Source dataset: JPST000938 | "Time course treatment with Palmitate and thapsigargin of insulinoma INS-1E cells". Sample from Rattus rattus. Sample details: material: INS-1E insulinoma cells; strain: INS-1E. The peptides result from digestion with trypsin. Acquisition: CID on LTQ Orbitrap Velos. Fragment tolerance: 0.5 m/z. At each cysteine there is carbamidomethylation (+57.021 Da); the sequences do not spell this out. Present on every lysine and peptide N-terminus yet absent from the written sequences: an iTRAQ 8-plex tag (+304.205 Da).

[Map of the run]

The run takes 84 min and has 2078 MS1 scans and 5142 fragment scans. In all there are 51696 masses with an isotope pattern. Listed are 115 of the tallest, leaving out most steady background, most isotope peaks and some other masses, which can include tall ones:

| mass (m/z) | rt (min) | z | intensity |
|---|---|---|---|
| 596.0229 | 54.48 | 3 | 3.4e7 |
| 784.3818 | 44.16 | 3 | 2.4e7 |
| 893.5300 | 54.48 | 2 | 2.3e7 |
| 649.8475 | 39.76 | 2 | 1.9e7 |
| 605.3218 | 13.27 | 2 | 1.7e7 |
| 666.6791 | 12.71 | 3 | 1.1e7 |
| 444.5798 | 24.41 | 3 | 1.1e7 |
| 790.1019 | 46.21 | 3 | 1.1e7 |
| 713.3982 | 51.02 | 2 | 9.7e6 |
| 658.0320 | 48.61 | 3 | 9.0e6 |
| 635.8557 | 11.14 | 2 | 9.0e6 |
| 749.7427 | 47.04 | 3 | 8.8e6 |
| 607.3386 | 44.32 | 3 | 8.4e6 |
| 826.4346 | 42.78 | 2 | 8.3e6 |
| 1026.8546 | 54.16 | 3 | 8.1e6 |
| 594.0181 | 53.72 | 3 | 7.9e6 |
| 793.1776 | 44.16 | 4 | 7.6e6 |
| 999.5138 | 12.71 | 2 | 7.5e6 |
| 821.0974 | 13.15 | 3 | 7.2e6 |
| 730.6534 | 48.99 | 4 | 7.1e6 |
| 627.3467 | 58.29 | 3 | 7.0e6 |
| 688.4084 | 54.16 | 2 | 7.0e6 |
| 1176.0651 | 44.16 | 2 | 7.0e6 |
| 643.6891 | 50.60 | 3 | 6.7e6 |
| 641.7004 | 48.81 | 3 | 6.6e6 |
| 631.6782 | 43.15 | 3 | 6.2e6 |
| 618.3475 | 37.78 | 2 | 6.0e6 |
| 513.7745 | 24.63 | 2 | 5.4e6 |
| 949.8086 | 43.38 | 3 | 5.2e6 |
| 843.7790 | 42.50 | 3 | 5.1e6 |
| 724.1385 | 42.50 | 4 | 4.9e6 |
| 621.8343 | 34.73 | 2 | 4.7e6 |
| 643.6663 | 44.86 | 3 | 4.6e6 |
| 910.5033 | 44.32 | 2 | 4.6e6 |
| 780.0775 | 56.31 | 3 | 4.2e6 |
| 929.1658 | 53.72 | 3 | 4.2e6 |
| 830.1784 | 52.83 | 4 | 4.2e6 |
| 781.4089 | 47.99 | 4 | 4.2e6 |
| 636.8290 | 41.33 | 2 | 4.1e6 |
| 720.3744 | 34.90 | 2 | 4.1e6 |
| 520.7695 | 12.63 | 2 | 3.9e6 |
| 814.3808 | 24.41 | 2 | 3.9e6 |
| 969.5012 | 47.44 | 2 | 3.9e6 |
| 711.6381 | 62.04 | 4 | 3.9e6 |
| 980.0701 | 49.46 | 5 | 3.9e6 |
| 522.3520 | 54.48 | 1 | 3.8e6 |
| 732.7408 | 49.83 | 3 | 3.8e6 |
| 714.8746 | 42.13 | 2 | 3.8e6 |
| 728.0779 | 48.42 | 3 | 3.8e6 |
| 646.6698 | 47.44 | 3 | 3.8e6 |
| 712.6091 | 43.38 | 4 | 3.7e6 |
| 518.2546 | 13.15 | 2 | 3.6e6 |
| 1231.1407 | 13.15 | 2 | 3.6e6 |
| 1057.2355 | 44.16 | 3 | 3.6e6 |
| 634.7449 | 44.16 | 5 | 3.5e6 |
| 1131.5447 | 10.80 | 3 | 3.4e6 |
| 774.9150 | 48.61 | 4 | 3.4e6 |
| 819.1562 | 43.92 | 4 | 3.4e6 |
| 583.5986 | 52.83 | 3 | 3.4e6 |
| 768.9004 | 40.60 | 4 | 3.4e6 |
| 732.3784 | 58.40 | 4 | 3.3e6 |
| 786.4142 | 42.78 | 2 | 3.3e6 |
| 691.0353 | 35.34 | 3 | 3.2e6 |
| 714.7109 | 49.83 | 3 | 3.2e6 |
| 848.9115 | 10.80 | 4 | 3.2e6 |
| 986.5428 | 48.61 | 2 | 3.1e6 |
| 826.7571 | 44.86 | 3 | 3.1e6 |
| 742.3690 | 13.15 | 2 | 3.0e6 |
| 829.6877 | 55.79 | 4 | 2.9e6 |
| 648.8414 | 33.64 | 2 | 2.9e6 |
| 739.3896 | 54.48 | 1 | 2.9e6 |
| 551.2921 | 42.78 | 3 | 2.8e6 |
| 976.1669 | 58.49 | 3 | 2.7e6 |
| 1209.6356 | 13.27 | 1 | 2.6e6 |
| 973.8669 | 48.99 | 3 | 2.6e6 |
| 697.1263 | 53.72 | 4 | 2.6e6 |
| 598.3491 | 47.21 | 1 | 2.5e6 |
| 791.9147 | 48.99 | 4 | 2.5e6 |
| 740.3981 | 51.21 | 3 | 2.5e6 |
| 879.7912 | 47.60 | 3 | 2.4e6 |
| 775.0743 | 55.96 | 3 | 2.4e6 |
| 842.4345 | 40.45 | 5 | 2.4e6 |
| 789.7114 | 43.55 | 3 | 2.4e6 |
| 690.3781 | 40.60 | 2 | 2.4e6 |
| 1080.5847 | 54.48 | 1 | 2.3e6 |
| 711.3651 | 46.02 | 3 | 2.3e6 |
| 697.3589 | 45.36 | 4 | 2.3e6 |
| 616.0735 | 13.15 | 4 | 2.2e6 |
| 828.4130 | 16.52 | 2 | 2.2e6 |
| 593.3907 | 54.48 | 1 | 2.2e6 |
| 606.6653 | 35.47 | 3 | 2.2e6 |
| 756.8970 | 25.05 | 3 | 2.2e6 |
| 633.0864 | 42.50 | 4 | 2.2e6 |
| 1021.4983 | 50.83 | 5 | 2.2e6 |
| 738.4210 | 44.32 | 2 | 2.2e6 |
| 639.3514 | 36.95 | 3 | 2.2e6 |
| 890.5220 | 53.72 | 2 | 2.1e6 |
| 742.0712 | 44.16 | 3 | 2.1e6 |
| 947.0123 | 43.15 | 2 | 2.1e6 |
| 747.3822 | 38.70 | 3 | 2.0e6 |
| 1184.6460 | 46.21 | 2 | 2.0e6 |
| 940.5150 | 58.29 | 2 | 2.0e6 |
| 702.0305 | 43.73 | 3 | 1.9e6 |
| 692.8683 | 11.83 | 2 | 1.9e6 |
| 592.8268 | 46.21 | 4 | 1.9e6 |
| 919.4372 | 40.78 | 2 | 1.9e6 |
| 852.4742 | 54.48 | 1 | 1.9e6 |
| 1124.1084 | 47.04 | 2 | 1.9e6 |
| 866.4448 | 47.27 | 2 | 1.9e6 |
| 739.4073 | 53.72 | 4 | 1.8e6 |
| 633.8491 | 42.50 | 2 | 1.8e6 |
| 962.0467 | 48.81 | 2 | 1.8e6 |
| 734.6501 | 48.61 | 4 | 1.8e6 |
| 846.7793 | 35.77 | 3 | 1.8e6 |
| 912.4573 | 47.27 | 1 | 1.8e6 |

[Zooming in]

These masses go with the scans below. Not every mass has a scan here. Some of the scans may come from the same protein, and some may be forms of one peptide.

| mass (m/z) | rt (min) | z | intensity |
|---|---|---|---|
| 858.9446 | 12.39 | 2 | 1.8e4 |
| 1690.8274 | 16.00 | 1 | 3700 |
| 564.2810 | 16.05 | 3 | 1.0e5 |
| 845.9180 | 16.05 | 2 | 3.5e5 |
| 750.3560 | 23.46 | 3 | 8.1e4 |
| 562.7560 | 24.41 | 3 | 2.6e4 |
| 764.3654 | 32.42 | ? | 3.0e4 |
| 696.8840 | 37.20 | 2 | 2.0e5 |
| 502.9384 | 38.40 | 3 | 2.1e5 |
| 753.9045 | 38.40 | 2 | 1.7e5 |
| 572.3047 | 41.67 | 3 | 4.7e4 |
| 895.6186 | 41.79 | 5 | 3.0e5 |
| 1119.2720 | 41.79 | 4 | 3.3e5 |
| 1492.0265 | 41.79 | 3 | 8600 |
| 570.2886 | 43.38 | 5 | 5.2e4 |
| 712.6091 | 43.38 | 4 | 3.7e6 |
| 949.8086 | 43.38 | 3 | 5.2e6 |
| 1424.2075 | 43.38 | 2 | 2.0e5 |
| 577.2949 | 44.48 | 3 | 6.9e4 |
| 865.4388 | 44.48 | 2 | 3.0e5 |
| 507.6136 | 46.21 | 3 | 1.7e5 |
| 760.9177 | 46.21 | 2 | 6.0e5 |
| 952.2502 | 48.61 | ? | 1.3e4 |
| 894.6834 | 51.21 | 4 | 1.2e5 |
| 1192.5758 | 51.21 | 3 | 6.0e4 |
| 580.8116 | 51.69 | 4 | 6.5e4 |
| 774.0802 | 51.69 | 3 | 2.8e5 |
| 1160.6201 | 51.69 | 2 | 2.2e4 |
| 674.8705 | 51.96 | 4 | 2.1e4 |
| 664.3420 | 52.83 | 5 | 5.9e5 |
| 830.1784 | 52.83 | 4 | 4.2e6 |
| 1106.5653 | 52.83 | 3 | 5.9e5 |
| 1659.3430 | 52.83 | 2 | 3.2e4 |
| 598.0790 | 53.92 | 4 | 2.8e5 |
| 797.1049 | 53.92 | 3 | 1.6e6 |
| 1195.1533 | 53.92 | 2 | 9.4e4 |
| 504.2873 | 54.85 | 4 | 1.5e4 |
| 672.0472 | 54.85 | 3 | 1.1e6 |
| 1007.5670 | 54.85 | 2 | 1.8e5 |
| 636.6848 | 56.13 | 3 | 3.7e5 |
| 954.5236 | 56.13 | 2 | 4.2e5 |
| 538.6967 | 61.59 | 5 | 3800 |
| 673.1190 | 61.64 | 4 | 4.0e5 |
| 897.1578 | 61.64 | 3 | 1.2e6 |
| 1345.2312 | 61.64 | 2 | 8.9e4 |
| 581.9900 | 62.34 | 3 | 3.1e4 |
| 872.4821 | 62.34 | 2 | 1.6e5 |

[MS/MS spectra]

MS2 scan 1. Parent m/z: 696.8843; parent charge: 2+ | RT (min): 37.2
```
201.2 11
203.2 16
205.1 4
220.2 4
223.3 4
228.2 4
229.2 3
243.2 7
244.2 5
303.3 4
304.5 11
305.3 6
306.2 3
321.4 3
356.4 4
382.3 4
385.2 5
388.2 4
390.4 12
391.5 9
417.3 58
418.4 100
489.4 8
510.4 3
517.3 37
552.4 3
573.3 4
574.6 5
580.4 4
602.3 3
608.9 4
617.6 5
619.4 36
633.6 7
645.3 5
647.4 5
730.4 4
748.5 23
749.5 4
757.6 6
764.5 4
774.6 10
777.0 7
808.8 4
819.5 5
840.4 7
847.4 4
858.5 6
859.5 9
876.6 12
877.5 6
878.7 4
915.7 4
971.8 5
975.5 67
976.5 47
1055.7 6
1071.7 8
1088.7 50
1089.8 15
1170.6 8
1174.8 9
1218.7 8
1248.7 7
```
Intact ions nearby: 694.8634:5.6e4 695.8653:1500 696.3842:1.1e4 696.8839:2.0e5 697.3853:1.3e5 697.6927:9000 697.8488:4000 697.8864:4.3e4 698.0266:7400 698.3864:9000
Fragment assignments: y2 (304.5), y3 (417.3), y5 (619.4), y6 (748.5), y7 (876.6), y8 (975.5), b1 (418.4), b2 (517.3), b3 (645.3), b4 (774.6), b8 (1218.7), y5-NH3 (602.3), y6-H2O (730.4), y7-H2O (858.5), y7-NH3 (859.5), b4-NH3 (757.6), b7-H2O (1071.7), a1 (390.4), a2 (489.4), a3 (617.6), y6 isotope (749.5), y7 isotope (877.5)
Rank 1: IVQESDLER
Probability: 0.99
Protein: Alpha-1,3/1,6-mannosyltransferase ALG2 (Alg2, A6KJG8, Rattus norvegicus)

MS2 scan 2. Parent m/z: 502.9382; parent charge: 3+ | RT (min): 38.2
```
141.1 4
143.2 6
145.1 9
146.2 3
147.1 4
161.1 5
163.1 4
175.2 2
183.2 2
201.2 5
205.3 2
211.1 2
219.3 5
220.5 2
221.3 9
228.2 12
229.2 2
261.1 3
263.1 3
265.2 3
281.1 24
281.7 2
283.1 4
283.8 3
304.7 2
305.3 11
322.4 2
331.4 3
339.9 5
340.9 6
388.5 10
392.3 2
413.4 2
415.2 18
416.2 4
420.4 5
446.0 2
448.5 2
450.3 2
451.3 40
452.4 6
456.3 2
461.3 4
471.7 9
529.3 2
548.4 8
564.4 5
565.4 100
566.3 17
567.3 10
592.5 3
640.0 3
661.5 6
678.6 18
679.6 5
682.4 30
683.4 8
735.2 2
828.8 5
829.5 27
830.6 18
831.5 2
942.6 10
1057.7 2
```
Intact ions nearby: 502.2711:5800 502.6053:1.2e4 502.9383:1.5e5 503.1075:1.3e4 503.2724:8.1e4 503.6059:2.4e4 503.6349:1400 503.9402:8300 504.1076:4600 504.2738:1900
Fragment assignments: y1 (451.3), y2 (565.4), y3 (678.6), y3 2+ (339.9), y4 2+ (413.4), b1 (420.4), b3 (682.4), b4 (829.5), b4 2+ (415.2), b5 (942.6), b5 2+ (471.7), y2-NH3 (548.4), y3-NH3 (661.5), a1 (392.3), y1 isotope (452.4), y2 isotope (566.3), y3 isotope (679.6), b3 isotope (683.4), b4 isotope (830.6)
Rank 1: DM(+15.99)DFLNK
Probability: 0.99
Protein: Phosphatidylinositol 5-phosphate 4-kinase type-2 gamma (Pip4k2c, O88370, Rattus norvegicus)

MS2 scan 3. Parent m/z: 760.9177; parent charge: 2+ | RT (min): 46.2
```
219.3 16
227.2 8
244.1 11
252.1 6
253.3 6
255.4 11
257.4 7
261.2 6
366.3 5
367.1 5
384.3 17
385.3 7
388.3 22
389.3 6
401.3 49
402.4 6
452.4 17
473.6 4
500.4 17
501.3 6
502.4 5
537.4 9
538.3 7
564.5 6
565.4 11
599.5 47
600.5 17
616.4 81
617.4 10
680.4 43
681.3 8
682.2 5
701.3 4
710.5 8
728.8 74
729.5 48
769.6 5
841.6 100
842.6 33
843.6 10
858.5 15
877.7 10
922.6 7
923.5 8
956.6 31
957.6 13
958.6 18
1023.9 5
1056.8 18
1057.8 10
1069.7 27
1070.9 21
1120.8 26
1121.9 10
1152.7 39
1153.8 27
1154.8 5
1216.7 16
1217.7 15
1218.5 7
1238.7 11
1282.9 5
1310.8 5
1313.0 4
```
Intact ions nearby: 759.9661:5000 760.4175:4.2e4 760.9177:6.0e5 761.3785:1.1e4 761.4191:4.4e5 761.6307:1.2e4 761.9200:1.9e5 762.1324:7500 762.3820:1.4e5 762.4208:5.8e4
Fragment assignments: y3 (401.3), y4 (500.4), y5 (599.5), y7 (841.6), y8 (956.6), y9 (1069.7), b1 (452.4), b2 (565.4), b3 (680.4), b5 (922.6), b7 (1120.8), y3-NH3 (384.3), y6-H2O (710.5), a2 (537.4), y3 isotope (402.4), y4 isotope (501.3), y5 isotope (600.5), b3 isotope (681.3), y7 isotope (842.6), y8 isotope (957.6), b7 isotope (1121.9)
Rank 1: M(+15.99)LDLEVVPER
Probability: 0.99
Protein: Phagosome assembly factor 1 (Phaf1, O08654, Rattus norvegicus)

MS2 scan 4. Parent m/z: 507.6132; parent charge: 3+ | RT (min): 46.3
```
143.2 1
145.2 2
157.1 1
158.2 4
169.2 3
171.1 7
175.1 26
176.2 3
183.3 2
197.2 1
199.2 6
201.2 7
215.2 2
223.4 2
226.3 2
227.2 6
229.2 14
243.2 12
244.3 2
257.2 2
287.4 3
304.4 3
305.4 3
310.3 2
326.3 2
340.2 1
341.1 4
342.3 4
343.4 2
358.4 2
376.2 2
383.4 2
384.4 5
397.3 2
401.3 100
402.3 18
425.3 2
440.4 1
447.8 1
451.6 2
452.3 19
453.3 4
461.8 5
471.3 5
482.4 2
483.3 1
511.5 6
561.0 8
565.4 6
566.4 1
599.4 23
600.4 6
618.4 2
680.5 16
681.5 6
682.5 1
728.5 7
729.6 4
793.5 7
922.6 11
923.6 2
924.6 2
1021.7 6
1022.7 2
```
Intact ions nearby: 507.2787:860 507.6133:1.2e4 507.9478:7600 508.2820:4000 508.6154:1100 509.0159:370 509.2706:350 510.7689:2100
The same neutral mass as scan 3, in a different charge state and at about the same time. The peaks in common include scan 3's b1, b2, b3, b5, y3 and y5.
Fragment assignments: y1 (175.1), y2 (304.4), y3 (401.3), y3 2+ (201.2), y5 (599.4), y6 (728.5), b1 (452.3), b2 (565.4), b3 (680.5), b4 (793.5), b5 (922.6), b5 2+ (461.8), b6 (1021.7), b6 2+ (511.5), b7 2+ (561.0), y1-NH3 (158.2), y3 isotope (402.3), b1 isotope (453.3), b2 isotope (566.4), b3 isotope (681.5), y6 isotope (729.6), b5 isotope (923.6), b6 isotope (1022.7)
Rank 1: M(+15.99)LDLEVVPER
Probability: 0.99
Protein: Phagosome assembly factor 1 (Phaf1, O08654, Rattus norvegicus)

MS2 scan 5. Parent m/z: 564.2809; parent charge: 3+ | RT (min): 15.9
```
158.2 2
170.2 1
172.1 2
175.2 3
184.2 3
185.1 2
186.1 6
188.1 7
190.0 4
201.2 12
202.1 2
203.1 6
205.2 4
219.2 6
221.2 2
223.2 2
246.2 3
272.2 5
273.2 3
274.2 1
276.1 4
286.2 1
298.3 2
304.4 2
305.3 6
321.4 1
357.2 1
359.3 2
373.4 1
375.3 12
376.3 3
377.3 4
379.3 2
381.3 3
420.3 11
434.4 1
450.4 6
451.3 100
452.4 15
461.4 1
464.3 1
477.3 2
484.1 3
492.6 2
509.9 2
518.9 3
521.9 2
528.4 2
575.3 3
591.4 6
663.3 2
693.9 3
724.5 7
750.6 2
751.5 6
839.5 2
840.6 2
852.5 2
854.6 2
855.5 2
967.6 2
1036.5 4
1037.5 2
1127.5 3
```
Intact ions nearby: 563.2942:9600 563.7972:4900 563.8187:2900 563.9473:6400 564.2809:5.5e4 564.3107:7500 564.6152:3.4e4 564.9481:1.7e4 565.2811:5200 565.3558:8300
Fragment assignments: y1 (451.3), y3 (724.5), y4 (839.5), b2 (477.3), b3 (591.4), b4 (751.5), b5 (852.5), b6 (967.6), b7 (1127.5), b1 or y4 2+ (420.3), y1 isotope (452.4), y4 isotope (840.6)
Rank 1: DGNCTDCIK
Probability: 0.99
Protein: Mitochondrial import receptor subunit TOM34 (Tomm34, Q3KRD5, Rattus norvegicus)

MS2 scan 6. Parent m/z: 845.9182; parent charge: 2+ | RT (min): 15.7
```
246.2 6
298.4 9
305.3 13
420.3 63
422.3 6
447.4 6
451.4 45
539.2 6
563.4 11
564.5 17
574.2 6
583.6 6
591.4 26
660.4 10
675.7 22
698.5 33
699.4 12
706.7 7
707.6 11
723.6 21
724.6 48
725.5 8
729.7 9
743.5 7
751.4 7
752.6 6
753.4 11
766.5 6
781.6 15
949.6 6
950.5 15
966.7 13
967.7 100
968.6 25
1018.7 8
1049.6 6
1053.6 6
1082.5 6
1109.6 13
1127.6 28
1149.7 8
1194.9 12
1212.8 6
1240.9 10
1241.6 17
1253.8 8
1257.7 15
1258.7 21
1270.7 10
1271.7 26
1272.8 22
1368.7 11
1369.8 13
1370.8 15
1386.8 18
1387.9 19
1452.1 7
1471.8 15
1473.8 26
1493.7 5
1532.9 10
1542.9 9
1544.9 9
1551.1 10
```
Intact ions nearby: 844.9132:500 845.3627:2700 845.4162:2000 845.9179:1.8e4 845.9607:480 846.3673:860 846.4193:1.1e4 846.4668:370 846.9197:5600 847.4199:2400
The same neutral mass as scan 5, at another charge and at about the same time. Recurring here: that scan's b3, b4, b6, b7, y1 and y3.
Fragment assignments: y1 (451.4), y2 (564.5), y3 (724.6), y8 (1271.7), b1 (420.3), b3 (591.4), b4 (751.4), b6 (967.7), b7 (1127.6), y3-NH3 (707.6), y6-H2O (1082.5), y8-H2O (1253.8), b6-H2O (949.6), b6-NH3 (950.5), a3 (563.4), y3 isotope (725.5), b6 isotope (968.6), y8 isotope (1272.8)
Rank 1: DGNCTDCIK
Probability: 0.99
Protein: Mitochondrial import receptor subunit TOM34 (Tomm34, Q3KRD5, Rattus norvegicus)

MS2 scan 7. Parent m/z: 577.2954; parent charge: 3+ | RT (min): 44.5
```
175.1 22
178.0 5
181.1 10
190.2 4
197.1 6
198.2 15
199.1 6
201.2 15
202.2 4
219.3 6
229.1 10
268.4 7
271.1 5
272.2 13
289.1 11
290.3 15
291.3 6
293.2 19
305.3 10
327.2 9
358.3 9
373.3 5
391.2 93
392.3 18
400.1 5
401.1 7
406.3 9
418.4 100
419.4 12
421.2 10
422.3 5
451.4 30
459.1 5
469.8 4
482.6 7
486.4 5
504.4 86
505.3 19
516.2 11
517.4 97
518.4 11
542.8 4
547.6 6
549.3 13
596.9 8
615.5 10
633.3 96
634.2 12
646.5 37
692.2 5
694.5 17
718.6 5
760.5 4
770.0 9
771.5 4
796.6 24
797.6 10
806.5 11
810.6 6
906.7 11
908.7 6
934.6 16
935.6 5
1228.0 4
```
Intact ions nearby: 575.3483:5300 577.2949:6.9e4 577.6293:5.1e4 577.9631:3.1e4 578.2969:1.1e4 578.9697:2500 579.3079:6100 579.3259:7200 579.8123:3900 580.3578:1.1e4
Fragment assignments: y1 (175.1), y2 (290.3), y3 (391.2), y4 (504.4), y5 (633.3), y6 (796.6), y8 2+ (542.8), b1 (418.4), b2 (517.4), b3 (646.5), b4 (806.5), b5 (934.6), b6 2+ (549.3), y2-H2O (272.2), y3-H2O (373.3), y3 isotope (392.3), b1 isotope (419.4), y4 isotope (505.3), b2 isotope (518.4), y5 isotope (634.2), y6 isotope (797.6), b5 isotope (935.6)
Rank 1: LVECQYELTDR
Probability: 0.99
Protein: ARF GTPase-activating protein GIT1 (Git1, Q9Z272, Rattus norvegicus)

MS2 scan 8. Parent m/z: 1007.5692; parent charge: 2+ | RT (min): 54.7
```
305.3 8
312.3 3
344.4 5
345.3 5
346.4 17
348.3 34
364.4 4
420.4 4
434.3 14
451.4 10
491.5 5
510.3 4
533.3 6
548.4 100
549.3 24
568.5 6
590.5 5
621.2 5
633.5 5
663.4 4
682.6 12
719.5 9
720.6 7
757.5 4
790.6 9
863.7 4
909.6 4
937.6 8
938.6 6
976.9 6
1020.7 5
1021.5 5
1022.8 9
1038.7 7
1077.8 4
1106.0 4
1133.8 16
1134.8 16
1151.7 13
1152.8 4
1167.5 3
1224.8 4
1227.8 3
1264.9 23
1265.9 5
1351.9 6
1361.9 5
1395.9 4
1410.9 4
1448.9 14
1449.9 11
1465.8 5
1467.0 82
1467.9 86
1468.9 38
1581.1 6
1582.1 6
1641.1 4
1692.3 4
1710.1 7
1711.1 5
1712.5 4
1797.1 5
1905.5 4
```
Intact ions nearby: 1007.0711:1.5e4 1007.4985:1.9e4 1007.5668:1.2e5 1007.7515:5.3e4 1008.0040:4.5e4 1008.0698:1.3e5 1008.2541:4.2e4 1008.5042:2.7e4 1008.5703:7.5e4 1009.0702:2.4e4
Fragment assignments: y1 (451.4), y2 (548.4), y3 (663.4), y5 (863.7), y6 (976.9), y7 (1077.8), y8 (1224.8), y12 (1581.1), b1 (434.3), b2 (533.3), b3 (590.5), b4 (719.5), b5 (790.6), b6 (937.6), b7 (1038.7), b8 (1151.7), b9 (1264.9), b10 (1351.9), b11 (1467.0), b7-H2O (1020.7), b8-H2O (1133.8), b8-NH3 (1134.8), b11-H2O (1448.9), a6 (909.6), y2 isotope (549.3), b6 isotope (938.6), b8 isotope (1152.8), b9 isotope (1265.9), b11-H2O isotope (1449.9), b11 isotope (1467.9), y12 isotope (1582.1)
Rank 1: EVGEAFTILSDPK
Probability: 0.99
Protein: DnaJ homolog subfamily C member 7 (Dnajc7, A0A0G2K435, Rattus norvegicus)

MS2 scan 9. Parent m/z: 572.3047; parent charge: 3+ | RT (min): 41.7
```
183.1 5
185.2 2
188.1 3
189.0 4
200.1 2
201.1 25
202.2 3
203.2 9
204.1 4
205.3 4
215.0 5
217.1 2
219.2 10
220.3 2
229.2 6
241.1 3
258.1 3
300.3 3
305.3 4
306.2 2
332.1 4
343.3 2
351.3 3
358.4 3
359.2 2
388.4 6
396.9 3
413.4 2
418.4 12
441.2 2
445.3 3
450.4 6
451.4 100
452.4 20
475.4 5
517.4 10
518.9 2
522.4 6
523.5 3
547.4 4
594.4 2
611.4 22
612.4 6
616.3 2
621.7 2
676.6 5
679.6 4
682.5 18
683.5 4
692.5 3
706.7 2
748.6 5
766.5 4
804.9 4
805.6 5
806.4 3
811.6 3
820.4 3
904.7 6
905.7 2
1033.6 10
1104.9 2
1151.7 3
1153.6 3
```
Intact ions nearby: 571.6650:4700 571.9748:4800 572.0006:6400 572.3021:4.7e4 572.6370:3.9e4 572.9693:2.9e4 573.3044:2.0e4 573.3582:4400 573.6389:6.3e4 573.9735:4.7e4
Fragment assignments: y1 (451.4), y2 (611.4), y3 (682.5), y4 (811.6), b1 (418.4), b2 (547.4), b3 (676.6), b4 (805.6), b5 (904.7), b6 (1033.6), b6 2+ (517.4), y2-NH3 (594.4), y7-NH3 (1151.7), y1 isotope (452.4), y2 isotope (612.4), y3 isotope (683.5), b4 isotope (806.4), b5 isotope (905.7)
Rank 1: IEEEVEACK
Probability: 0.90
Protein: Microtubule-actin cross-linking factor 1 (Macf1, D3ZHV2, Rattus norvegicus)

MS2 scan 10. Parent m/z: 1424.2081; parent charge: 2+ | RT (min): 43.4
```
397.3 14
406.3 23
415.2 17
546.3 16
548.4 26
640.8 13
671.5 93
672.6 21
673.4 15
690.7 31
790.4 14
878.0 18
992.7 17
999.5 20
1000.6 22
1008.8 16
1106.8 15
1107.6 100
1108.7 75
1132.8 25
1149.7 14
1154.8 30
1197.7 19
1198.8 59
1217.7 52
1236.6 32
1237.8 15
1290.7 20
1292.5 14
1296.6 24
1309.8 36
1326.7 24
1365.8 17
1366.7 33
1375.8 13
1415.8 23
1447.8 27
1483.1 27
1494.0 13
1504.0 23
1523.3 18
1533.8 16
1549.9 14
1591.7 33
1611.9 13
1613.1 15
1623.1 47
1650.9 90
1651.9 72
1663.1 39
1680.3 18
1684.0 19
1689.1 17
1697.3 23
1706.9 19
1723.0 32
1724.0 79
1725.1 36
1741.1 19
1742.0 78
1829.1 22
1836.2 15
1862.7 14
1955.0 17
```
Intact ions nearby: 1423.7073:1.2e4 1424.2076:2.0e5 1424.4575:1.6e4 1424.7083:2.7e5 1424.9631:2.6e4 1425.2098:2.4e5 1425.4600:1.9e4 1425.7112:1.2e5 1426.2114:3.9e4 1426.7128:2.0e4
Fragment assignments: y6 (546.3), y11 (999.5), y13 (1197.7), y14 (1326.7), y15 (1483.1), y16 (1611.9), y17 (1741.1), b4 (671.5), b7 (992.7), b8 (1107.6), b9 (1236.6), b10 (1365.8), b12 (1650.9), y14-NH3 (1309.8), y17-NH3 (1724.0), b4 isotope (672.6), b8 isotope (1108.7), b9 isotope (1237.8), y16 isotope (1613.1), b12 isotope (1651.9), y17-NH3 isotope (1725.1)
Rank 1: GPPDFSSDEEREPTPVLGSGASVGR
Probability: 0.90
Protein: Lamina-associated polypeptide 2, isoform beta (Tmpo, Q62733, Rattus norvegicus)

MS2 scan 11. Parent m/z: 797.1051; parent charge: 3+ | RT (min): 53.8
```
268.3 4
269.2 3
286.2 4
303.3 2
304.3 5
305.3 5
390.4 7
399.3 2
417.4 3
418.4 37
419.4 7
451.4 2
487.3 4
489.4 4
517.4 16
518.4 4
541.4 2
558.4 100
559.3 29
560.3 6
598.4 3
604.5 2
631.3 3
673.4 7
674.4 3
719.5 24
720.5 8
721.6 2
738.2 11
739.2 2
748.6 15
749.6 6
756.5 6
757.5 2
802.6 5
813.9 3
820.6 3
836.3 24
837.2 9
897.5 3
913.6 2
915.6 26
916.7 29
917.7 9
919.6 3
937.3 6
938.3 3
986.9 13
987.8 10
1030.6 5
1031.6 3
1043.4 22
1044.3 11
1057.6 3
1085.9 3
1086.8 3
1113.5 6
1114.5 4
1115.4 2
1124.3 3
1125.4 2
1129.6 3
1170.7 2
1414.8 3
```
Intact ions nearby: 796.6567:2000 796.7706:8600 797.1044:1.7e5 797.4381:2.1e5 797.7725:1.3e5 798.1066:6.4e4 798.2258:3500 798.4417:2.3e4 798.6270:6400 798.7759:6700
Fragment assignments: y2 (303.3), y4 (487.3), y5 (558.4), y6 (673.4), y8 (915.6), y9 (1030.6), y10 (1129.6), y15 2+ (836.3), y18 2+ (986.9), b1 (418.4), b2 (517.4), b3 (604.5), b4 (719.5), b5 (820.6), b6 (919.6), b11 2+ (738.2), b14 2+ (916.7), y2-NH3 (286.2), y3-NH3 (399.3), y5-NH3 (541.4), y8-H2O (897.5), a1 (390.4), a2 (489.4), b1 isotope (419.4), b2 isotope (518.4), y5 isotope (559.3), y6 isotope (674.4), b4 isotope (720.5), y9 isotope (1031.6)
Rank 1: LVSDTVGQRVDEIDAAIQR
Probability: 0.99
Protein: Microtubule-actin cross-linking factor 1 (Macf1, D3ZHV2, Rattus norvegicus)

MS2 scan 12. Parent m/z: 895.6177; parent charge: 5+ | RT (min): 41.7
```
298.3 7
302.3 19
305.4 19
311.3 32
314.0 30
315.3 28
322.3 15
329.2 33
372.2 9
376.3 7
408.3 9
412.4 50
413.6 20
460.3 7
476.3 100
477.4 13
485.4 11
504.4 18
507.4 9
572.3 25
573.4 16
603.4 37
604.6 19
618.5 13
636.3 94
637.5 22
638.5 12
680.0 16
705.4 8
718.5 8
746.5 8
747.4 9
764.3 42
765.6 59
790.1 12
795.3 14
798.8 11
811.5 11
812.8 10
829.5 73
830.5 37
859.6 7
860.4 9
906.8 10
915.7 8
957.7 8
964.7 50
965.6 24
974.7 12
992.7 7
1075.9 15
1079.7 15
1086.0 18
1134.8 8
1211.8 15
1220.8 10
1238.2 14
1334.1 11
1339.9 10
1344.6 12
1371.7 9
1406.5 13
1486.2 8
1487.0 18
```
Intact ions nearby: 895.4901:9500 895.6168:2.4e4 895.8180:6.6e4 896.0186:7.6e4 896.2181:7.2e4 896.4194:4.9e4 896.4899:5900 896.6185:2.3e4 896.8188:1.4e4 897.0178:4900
Fragment assignments: y2 (322.3), y4 (476.3), y5 (636.3), y6 (764.3), b2 (504.4), b3 (603.4), b3 2+ (302.3), b7 (957.7), b25 2+ (1486.2), y6-H2O (746.5), y6-NH3 (747.4), y13-H2O (1371.7), b11-H2O (1339.9), y4 isotope (477.4), b3 isotope (604.6), y5 isotope (637.5)
Rank 1: QAVPSIGSQANSEDRHLVDQM(+15.99)PDSSDSPAGLAEQCPGM(+15.99)R
Probability: 0.90
Protein: Cyclin-dependent kinase inhibitor 1B (Cdkn1b, A0ABK0LCD0, Rattus norvegicus)

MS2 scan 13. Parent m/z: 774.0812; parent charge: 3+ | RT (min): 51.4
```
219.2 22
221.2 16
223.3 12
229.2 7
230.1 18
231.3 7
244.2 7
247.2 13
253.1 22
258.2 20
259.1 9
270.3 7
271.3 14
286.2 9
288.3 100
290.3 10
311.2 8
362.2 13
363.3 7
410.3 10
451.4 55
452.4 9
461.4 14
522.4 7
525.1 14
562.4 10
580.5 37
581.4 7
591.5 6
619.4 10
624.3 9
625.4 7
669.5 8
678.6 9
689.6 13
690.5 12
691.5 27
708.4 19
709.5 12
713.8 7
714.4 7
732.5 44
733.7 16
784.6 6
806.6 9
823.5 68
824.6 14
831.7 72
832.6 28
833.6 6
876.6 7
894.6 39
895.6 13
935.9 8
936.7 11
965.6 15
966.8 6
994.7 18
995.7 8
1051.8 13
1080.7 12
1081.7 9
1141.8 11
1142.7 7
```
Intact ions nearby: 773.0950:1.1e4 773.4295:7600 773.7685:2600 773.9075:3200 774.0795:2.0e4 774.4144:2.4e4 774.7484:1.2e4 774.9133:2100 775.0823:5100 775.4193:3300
Fragment assignments: y1 (451.4), y2 (580.5), y3 (708.4), y4 (823.5), y5 (894.6), y6 (965.6), y7 (1080.7), b1 (362.2), b2 (461.4), b4 (619.4), b5 (732.5), b6 (831.7), b7 (994.7), b8 (1141.8), b10 2+ (678.6), y5-H2O (876.6), b10-H2O 2+ (669.5), a4 (591.5), b8-H2O 2+ or y2-H2O (562.4), y1 isotope (452.4), b5 isotope (733.7), y4 isotope (824.6), b6 isotope (832.6), y5 isotope (895.6), y6 isotope (966.8), b7 isotope (995.7), y7 isotope (1081.7), b8 isotope (1142.7)
Rank 1: GVSAIVYM(+15.99)VDAADQEK
Probability: 0.99
Protein: Similar to ADP-ribosylation factor-like 10B (Predicted) (Arl8a, A6ICE2, Rattus norvegicus)

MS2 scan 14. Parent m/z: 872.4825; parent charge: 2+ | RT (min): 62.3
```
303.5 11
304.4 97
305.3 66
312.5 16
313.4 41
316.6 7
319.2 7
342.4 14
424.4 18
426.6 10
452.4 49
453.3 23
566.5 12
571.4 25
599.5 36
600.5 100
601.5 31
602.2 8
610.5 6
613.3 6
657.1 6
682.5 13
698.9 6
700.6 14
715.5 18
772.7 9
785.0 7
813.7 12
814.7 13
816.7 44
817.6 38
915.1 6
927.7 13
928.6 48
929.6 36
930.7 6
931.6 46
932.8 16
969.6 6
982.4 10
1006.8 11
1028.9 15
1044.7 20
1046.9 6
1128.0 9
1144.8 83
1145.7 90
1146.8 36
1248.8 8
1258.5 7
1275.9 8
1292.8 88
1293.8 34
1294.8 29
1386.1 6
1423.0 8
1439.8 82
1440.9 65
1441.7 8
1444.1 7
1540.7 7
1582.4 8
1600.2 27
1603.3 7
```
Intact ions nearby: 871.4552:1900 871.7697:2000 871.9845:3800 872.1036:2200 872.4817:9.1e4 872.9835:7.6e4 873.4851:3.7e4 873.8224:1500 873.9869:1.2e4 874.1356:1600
Fragment assignments: y5 (600.5), y6 (715.5), y7 (816.7), y8 (931.6), y9 (1044.7), y10 (1145.7), y11 (1292.8), b1 (452.4), b2 (599.5), b3 (700.6), b4 (813.7), b5 (928.6), b7 (1144.8), y3-NH3 (342.4), y11-NH3 (1275.9), b3-H2O (682.5), a1 (424.4), a2 (571.4), y5 isotope (601.5), b5 isotope (929.6), y8 isotope (932.8), y10 isotope (1146.8), y11 isotope (1293.8)
Rank 1: FFTLDTDLQALR
Probability: 0.99
Protein: Inactive phospholipase C-like protein 1 (Plcl1, Q62688, Rattus norvegicus)

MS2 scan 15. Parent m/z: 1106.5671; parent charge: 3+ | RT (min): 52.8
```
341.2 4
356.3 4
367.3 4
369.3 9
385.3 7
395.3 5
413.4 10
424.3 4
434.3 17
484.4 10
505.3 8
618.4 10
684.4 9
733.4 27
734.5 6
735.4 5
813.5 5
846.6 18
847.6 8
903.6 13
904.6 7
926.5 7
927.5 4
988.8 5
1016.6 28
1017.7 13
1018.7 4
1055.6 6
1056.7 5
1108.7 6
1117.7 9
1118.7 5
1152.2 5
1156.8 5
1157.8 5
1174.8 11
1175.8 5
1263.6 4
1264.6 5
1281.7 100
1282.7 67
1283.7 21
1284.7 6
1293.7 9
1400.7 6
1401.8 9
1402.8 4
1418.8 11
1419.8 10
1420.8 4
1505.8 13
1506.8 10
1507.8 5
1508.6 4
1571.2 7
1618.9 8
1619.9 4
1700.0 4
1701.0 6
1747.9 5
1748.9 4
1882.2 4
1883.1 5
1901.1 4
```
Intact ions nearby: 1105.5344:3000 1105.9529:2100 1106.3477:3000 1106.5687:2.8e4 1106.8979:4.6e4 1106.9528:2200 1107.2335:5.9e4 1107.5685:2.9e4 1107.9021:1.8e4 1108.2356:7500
Fragment assignments: y3 (413.4), y4 (484.4), y6 (684.4), y7 (813.5), y8 (926.5), y9 (1055.6), y11 (1281.7), y12 (1418.8), y13 (1505.8), y14 (1618.9), y15 (1747.9), b1 (434.3), b2 (505.3), b3 (618.4), b4 (733.4), b4 2+ (367.3), b5 (846.6), b6 (903.6), b7 (1016.6), b8 (1117.7), b9 (1174.8), b14 (1700.0), y3-H2O (395.3), y11-H2O (1263.6), y11-NH3 (1264.6), b9-H2O (1156.8), b16-H2O (1882.2), a7 (988.8), b4 isotope (734.5), b5 isotope (847.6), b6 isotope (904.6), y8 isotope (927.5), b7 isotope (1017.7), y9 isotope (1056.7), b8 isotope (1118.7), b9 isotope (1175.8), y11 isotope (1282.7), y12 isotope (1419.8), y13 isotope (1506.8), y14 isotope (1619.9), y15 isotope (1748.9), b16-H2O isotope (1883.1)
Rank 1: EALDLGITGPEGIEISHPEELEAEATHR
Probability: 0.99
Protein: Dihydropyrimidinase-related protein 5 (Dpysl5, Q9JHU0, Rattus norvegicus)

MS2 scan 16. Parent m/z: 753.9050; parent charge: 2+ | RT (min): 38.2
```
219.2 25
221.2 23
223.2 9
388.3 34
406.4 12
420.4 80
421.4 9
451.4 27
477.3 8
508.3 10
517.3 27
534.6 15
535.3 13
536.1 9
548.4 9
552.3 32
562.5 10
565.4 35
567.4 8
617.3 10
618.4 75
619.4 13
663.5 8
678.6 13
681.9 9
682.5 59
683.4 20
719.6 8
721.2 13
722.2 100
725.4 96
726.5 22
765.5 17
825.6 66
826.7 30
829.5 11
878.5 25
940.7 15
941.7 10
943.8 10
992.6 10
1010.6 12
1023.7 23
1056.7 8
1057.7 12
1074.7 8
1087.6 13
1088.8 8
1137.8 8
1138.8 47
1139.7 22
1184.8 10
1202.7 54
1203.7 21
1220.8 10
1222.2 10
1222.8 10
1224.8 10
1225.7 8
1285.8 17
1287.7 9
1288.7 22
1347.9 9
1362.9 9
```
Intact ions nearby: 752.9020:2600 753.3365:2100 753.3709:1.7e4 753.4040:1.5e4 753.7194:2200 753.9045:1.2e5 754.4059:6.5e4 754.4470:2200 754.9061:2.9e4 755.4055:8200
Same neutral mass as scan 2, in a different charge state and at about the same time. Recurring here: scan 2's b1, b3, b4, y1, y2 and y3.
Fragment assignments: y1 (451.4), y2 (565.4), y3 (678.6), y4 (825.6), y5 (940.7), y6 (1087.6), b1 (420.4), b2 (567.4), b3 (682.5), b4 (829.5), b6 (1056.7), y2-NH3 (548.4), b1 isotope (421.4), b3 isotope (683.4), y4 isotope (826.7), y5 isotope (941.7), y6 isotope (1088.8)
Rank 1: DM(+15.99)DFLNK
Probability: 0.99
Protein: Phosphatidylinositol 5-phosphate 4-kinase type-2 gamma (Pip4k2c, O88370, Rattus norvegicus)

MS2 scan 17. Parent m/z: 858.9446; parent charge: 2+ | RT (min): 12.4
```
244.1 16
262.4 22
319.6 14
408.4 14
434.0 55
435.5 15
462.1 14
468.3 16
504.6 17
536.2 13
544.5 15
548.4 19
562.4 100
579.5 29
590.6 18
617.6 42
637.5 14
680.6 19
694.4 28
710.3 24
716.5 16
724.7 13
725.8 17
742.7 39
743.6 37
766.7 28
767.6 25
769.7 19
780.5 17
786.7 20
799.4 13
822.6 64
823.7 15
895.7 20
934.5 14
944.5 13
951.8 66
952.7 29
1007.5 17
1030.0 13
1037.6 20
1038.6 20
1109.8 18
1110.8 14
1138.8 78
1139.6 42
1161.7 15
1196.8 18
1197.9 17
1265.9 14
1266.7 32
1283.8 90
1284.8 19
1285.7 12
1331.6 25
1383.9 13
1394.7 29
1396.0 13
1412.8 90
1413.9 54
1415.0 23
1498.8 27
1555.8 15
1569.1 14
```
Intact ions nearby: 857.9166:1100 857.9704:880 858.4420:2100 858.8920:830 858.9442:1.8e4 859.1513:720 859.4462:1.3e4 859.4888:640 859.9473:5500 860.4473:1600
Fragment assignments: y2 (579.5), y3 (694.4), y5 (822.6), y6 (951.8), y7 (1038.6), y8 (1109.8), y9 (1196.8), y10 (1283.8), b5 (766.7), b6 (895.7), b9 (1138.8), b10 (1266.7), b3-H2O (590.6), b7-H2O or y6-NH3 (934.5), y5 isotope (823.7), y8 isotope (1110.8), b9 isotope (1139.6), y10 isotope (1284.8)
Rank 1: ESSASEGADQK
Probability: 0.99
Protein: Scaffold attachment factor B1 (Safb, O88453, Rattus norvegicus)

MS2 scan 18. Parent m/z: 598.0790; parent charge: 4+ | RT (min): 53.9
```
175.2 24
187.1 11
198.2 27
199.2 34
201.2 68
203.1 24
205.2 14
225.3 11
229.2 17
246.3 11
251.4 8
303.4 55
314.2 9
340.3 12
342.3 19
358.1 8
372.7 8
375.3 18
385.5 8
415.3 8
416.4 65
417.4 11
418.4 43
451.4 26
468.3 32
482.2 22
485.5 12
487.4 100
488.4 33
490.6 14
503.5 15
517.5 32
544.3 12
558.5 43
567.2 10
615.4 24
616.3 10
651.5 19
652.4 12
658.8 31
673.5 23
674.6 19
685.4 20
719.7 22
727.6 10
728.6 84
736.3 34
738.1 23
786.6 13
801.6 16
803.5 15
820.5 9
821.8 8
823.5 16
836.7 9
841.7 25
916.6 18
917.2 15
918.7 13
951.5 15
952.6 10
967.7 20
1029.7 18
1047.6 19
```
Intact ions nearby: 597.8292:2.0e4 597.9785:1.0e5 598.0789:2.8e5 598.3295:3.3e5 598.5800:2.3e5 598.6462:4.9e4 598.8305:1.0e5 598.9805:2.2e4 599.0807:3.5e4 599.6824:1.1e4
The same neutral mass as scan 11, at another charge and at about the same time. Shared peaks include that scan's b2, b5, b11 2+, b14 2+, y2, y4, y5 and y6.
Fragment assignments: y1 (175.2), y2 (303.4), y3 (416.4), y4 (487.4), y5 (558.5), y6 (673.5), y7 (786.6), y13 2+ (736.3), b1 (418.4), b2 (517.5), b5 (820.5), b11 2+ (738.1), b14 2+ (916.6), y3 isotope (417.4), y4 isotope (488.4)
Rank 1: LVSDTVGQRVDEIDAAIQR
Probability: 0.99
Protein: Microtubule-actin cross-linking factor 1 (Macf1, D3ZHV2, Rattus norvegicus)

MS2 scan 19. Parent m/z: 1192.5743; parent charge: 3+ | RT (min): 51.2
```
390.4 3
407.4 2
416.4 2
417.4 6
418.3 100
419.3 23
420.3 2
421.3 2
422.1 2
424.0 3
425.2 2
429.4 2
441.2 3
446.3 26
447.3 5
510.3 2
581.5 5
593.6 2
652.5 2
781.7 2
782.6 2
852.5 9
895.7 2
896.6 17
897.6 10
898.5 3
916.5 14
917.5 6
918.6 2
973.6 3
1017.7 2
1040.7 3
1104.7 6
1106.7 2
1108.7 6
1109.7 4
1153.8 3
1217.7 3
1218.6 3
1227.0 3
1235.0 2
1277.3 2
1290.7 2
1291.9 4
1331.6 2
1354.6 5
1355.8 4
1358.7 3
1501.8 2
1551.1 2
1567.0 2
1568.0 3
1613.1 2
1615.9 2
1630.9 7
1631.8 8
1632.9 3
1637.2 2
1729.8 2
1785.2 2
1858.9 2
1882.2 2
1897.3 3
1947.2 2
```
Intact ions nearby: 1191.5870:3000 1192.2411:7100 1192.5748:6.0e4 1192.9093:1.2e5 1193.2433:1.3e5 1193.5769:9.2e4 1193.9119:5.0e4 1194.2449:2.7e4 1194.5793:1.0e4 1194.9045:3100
Fragment assignments: y4 (510.3), y8 (916.5), y10 (1104.7), y11 (1217.7), y12 (1354.6), y14 (1567.0), y19 2+ (973.6), y23 2+ (1235.0), b1 (418.3), b2 (581.5), b3 (652.5), b7 (1108.7), b11 (1630.9), a1 (390.4), b5 or y17 2+ (896.6), b1 isotope (419.3), y8 isotope (917.5), b7 isotope (1109.7), y12 isotope (1355.8), b11 isotope (1631.8)
Rank 1: IYAEDPDNNFM(+15.99)PGAGPLVHLSTPPPDM(+15.99)STR
Probability: 0.99
Protein: Methylcrotonoyl-CoA carboxylase subunit alpha, mitochondrial (Mccc1, Q5I0C3, Rattus norvegicus)

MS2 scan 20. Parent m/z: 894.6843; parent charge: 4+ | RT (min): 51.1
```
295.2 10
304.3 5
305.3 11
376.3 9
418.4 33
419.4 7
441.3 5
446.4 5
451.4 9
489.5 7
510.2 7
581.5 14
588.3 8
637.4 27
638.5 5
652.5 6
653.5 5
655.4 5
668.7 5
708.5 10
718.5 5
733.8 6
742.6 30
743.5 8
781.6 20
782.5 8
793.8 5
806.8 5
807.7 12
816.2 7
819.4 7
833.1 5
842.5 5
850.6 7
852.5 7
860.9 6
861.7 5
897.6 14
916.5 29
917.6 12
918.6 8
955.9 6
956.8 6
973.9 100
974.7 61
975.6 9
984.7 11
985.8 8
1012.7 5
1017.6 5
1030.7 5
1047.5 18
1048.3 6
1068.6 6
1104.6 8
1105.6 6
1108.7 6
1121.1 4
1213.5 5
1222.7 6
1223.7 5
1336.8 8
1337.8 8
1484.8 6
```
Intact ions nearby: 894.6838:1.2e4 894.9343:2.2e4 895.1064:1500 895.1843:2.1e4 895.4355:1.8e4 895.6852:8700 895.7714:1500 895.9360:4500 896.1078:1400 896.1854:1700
Same neutral mass as scan 19, at another charge and at about the same time. The peaks in common include scan 19's b1, b2, b3, b7, y4, y8, y10 and y19 2+.
Fragment assignments: y4 (510.2), y7 (819.4), y8 (916.5), y9 (1017.6), y10 (1104.6), y16 2+ (860.9), y19 2+ (973.9), y20 2+ (1047.5), b1 (418.4), b2 (581.5), b3 (652.5), b4 (781.6), b7 (1108.7), b8 (1222.7), b9 (1336.8), b10 2+ (742.6), b1 isotope (419.4), b4 isotope (782.5), y8 isotope (917.6), y10 isotope (1105.6), b8 isotope (1223.7), b9 isotope (1337.8)
Rank 1: IYAEDPDNNFM(+15.99)PGAGPLVHLSTPPPDM(+15.99)STR
Probability: 0.99
Protein: Methylcrotonoyl-CoA carboxylase subunit alpha, mitochondrial (Mccc1, Q5I0C3, Rattus norvegicus)

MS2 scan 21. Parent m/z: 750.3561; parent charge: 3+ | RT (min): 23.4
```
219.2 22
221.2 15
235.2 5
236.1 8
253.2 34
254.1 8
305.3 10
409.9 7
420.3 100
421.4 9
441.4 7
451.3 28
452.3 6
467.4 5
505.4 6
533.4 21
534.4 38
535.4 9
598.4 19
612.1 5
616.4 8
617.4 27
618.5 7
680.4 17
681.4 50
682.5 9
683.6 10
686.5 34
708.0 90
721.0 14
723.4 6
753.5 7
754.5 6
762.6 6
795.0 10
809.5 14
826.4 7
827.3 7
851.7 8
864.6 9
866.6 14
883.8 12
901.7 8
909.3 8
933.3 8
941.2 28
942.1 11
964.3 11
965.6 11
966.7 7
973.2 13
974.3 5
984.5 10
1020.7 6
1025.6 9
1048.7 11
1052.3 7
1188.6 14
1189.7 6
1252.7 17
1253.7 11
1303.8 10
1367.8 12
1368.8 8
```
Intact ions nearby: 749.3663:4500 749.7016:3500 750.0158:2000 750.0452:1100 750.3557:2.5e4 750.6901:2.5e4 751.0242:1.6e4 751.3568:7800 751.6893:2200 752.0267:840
Fragment assignments: -
Rank 1: none found

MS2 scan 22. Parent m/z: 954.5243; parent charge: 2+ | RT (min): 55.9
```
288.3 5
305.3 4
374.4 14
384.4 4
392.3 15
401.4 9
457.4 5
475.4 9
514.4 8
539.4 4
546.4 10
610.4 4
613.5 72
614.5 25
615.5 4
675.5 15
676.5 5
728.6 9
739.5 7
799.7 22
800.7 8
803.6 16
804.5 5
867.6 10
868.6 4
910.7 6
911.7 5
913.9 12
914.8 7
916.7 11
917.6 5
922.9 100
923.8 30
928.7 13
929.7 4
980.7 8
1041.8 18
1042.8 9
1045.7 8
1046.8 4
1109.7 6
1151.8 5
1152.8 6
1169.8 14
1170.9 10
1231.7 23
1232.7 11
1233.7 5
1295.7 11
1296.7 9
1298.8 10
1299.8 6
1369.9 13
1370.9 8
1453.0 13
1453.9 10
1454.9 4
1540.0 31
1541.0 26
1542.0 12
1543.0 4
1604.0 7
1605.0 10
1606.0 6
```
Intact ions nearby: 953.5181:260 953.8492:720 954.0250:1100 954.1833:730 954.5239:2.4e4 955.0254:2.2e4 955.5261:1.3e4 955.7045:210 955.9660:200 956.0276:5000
Fragment assignments: y2 (288.3), y3 (401.4), y4 (514.4), y5 (613.5), y6 (728.6), y7 (799.7), y8 (928.7), y9 (1041.8), y10 (1169.8), y11 (1298.8), y12 (1369.9), b1 (392.3), b2 (539.4), b3 (610.4), b4 (739.5), b5 (867.6), b6 (980.7), b7 (1109.7), b9 (1295.7), y3-NH3 (384.4), y8-H2O (910.7), y10-H2O (1151.8), b12-NH3 (1604.0), y5 isotope (614.5), y7 isotope (800.7), b5 isotope (868.6), y8 isotope (929.7), y9 isotope (1042.8), y10 isotope (1170.9), b9 isotope (1296.7), y11 isotope (1299.8), y12 isotope (1370.9)
Rank 1: SM(+15.99)AEQIEADVILLR
Probability: 0.99
Protein: GTP-binding protein 1 (Gtpbp1, D2XV59, Rattus norvegicus)

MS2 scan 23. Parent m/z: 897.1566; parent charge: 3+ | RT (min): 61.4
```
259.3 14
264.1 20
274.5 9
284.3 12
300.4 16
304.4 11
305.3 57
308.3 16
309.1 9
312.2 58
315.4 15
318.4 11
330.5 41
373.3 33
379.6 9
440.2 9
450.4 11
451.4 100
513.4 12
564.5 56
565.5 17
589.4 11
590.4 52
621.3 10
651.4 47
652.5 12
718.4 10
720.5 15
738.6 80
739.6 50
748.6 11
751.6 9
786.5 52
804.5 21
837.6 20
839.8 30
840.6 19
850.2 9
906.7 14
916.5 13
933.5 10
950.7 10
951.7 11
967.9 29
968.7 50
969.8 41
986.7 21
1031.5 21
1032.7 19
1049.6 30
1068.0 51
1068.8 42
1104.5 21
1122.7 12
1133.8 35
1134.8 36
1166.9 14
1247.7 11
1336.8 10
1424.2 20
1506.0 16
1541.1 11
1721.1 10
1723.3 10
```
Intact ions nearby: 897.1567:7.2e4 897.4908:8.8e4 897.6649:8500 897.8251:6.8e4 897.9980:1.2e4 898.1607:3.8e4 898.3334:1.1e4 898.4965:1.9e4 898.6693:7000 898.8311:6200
Fragment assignments: y1 (451.4), y2 (564.5), y3 (651.4), y4 (738.6), y6 (968.7), y8 (1166.9), b3 (590.4), b5 (786.5), b7 (986.7), b8 (1133.8), y4-H2O (720.5), y6-H2O (950.7), y6-NH3 (951.7), y7-H2O (1049.6), y18-H2O 2+ (1134.8), b15-H2O 2+ (967.9), y2 isotope (565.5), y3 isotope (652.5), y4 isotope (739.6)
Rank 1: VADPVVTFCETVVETSSLK
Probability: 0.99
Protein: 116 kDa U5 small nuclear ribonucleoprotein component (Eftud2, F1LM66, Rattus norvegicus)

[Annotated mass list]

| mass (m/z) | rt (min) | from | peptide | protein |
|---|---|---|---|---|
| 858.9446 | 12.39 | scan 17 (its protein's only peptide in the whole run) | ESSASEGADQK | Safb (rests on one peptide) |
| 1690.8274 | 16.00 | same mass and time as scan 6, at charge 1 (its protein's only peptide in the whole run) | DGNCTDCIK | Tomm34 (rests on one peptide) |
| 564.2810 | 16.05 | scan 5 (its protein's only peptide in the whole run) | DGNCTDCIK | Tomm34 (rests on one peptide) |
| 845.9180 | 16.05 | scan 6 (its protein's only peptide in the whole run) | DGNCTDCIK | Tomm34 (rests on one peptide) |
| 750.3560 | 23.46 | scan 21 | not assigned | - |
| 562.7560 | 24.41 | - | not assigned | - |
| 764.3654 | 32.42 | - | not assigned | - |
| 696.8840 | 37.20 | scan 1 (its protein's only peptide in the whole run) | IVQESDLER | Alg2 (rests on one peptide) |
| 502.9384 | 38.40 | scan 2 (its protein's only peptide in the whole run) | DM(+15.99)DFLNK | Pip4k2c (rests on one peptide) |
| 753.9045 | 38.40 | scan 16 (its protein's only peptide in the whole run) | DM(+15.99)DFLNK | Pip4k2c (rests on one peptide) |
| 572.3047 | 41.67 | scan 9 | IEEEVEACK | Macf1 |
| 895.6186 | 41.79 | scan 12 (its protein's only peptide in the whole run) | QAVPSIGSQANSEDRHLVDQM(+15.99)PDSSDSPAGLAEQCPGM(+15.99)R | Cdkn1b (rests on one peptide) |
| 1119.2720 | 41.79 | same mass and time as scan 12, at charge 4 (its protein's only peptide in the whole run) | QAVPSIGSQANSEDRHLVDQM(+15.99)PDSSDSPAGLAEQCPGM(+15.99)R | Cdkn1b (rests on one peptide) |
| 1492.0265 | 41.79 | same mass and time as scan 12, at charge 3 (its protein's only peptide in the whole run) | QAVPSIGSQANSEDRHLVDQM(+15.99)PDSSDSPAGLAEQCPGM(+15.99)R | Cdkn1b (rests on one peptide) |
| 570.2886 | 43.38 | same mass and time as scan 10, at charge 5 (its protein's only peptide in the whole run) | GPPDFSSDEEREPTPVLGSGASVGR | Tmpo (rests on one peptide) |
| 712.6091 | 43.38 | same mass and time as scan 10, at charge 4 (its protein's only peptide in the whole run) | GPPDFSSDEEREPTPVLGSGASVGR | Tmpo (rests on one peptide) |
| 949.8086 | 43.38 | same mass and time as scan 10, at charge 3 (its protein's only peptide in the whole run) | GPPDFSSDEEREPTPVLGSGASVGR | Tmpo (rests on one peptide) |
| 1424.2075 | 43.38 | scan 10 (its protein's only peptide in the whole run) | GPPDFSSDEEREPTPVLGSGASVGR | Tmpo (rests on one peptide) |
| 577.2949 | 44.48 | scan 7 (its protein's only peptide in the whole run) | LVECQYELTDR | Git1 (rests on one peptide) |
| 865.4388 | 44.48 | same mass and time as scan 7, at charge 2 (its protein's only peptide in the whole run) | LVECQYELTDR | Git1 (rests on one peptide) |
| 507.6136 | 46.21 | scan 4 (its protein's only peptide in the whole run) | M(+15.99)LDLEVVPER | Phaf1 (rests on one peptide) |
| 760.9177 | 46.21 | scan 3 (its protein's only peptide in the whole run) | M(+15.99)LDLEVVPER | Phaf1 (rests on one peptide) |
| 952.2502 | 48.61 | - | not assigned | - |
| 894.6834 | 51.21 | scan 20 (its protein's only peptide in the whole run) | IYAEDPDNNFM(+15.99)PGAGPLVHLSTPPPDM(+15.99)STR | Mccc1 (rests on one peptide) |
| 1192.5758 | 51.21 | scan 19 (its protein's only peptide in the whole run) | IYAEDPDNNFM(+15.99)PGAGPLVHLSTPPPDM(+15.99)STR | Mccc1 (rests on one peptide) |
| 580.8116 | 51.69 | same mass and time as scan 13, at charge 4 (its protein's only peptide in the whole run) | GVSAIVYM(+15.99)VDAADQEK | Arl8a (rests on one peptide) |
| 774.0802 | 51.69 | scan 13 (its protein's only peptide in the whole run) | GVSAIVYM(+15.99)VDAADQEK | Arl8a (rests on one peptide) |
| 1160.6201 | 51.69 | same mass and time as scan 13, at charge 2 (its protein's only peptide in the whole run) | GVSAIVYM(+15.99)VDAADQEK | Arl8a (rests on one peptide) |
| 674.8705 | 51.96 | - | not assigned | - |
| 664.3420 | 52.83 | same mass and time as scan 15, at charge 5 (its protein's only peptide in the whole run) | EALDLGITGPEGIEISHPEELEAEATHR | Dpysl5 (rests on one peptide) |
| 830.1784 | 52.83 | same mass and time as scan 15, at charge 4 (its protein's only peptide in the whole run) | EALDLGITGPEGIEISHPEELEAEATHR | Dpysl5 (rests on one peptide) |
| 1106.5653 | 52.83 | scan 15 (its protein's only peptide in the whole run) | EALDLGITGPEGIEISHPEELEAEATHR | Dpysl5 (rests on one peptide) |
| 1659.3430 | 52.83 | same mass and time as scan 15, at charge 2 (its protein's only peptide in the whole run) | EALDLGITGPEGIEISHPEELEAEATHR | Dpysl5 (rests on one peptide) |
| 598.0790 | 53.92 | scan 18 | LVSDTVGQRVDEIDAAIQR | Macf1 |
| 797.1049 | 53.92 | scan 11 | LVSDTVGQRVDEIDAAIQR | Macf1 |
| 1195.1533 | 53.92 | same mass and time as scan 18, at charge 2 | LVSDTVGQRVDEIDAAIQR | Macf1 |
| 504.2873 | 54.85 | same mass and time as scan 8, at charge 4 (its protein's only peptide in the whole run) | EVGEAFTILSDPK | Dnajc7 (rests on one peptide) |
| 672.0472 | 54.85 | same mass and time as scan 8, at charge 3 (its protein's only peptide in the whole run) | EVGEAFTILSDPK | Dnajc7 (rests on one peptide) |
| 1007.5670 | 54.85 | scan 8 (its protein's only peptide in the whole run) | EVGEAFTILSDPK | Dnajc7 (rests on one peptide) |
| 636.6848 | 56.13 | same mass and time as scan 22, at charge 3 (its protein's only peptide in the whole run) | SM(+15.99)AEQIEADVILLR | Gtpbp1 (rests on one peptide) |
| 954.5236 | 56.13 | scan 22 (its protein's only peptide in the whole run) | SM(+15.99)AEQIEADVILLR | Gtpbp1 (rests on one peptide) |
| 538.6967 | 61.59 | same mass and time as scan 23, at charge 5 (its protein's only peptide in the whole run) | VADPVVTFCETVVETSSLK | Eftud2 (rests on one peptide) |
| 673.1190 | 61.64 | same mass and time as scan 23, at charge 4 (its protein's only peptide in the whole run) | VADPVVTFCETVVETSSLK | Eftud2 (rests on one peptide) |
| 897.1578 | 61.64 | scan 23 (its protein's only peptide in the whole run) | VADPVVTFCETVVETSSLK | Eftud2 (rests on one peptide) |
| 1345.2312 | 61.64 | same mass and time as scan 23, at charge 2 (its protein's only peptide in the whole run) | VADPVVTFCETVVETSSLK | Eftud2 (rests on one peptide) |
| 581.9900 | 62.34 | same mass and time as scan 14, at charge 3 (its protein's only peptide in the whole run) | FFTLDTDLQALR | Plcl1 (rests on one peptide) |
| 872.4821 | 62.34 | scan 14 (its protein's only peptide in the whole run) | FFTLDTDLQALR | Plcl1 (rests on one peptide) |

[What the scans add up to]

- Scans 9, 11 and 18: 2 peptides of Microtubule-actin cross-linking factor 1 (Macf1, D3ZHV2, Rattus norvegicus). These scans cover residues 1018-1026 and 3696-3714 of its 5430 residues.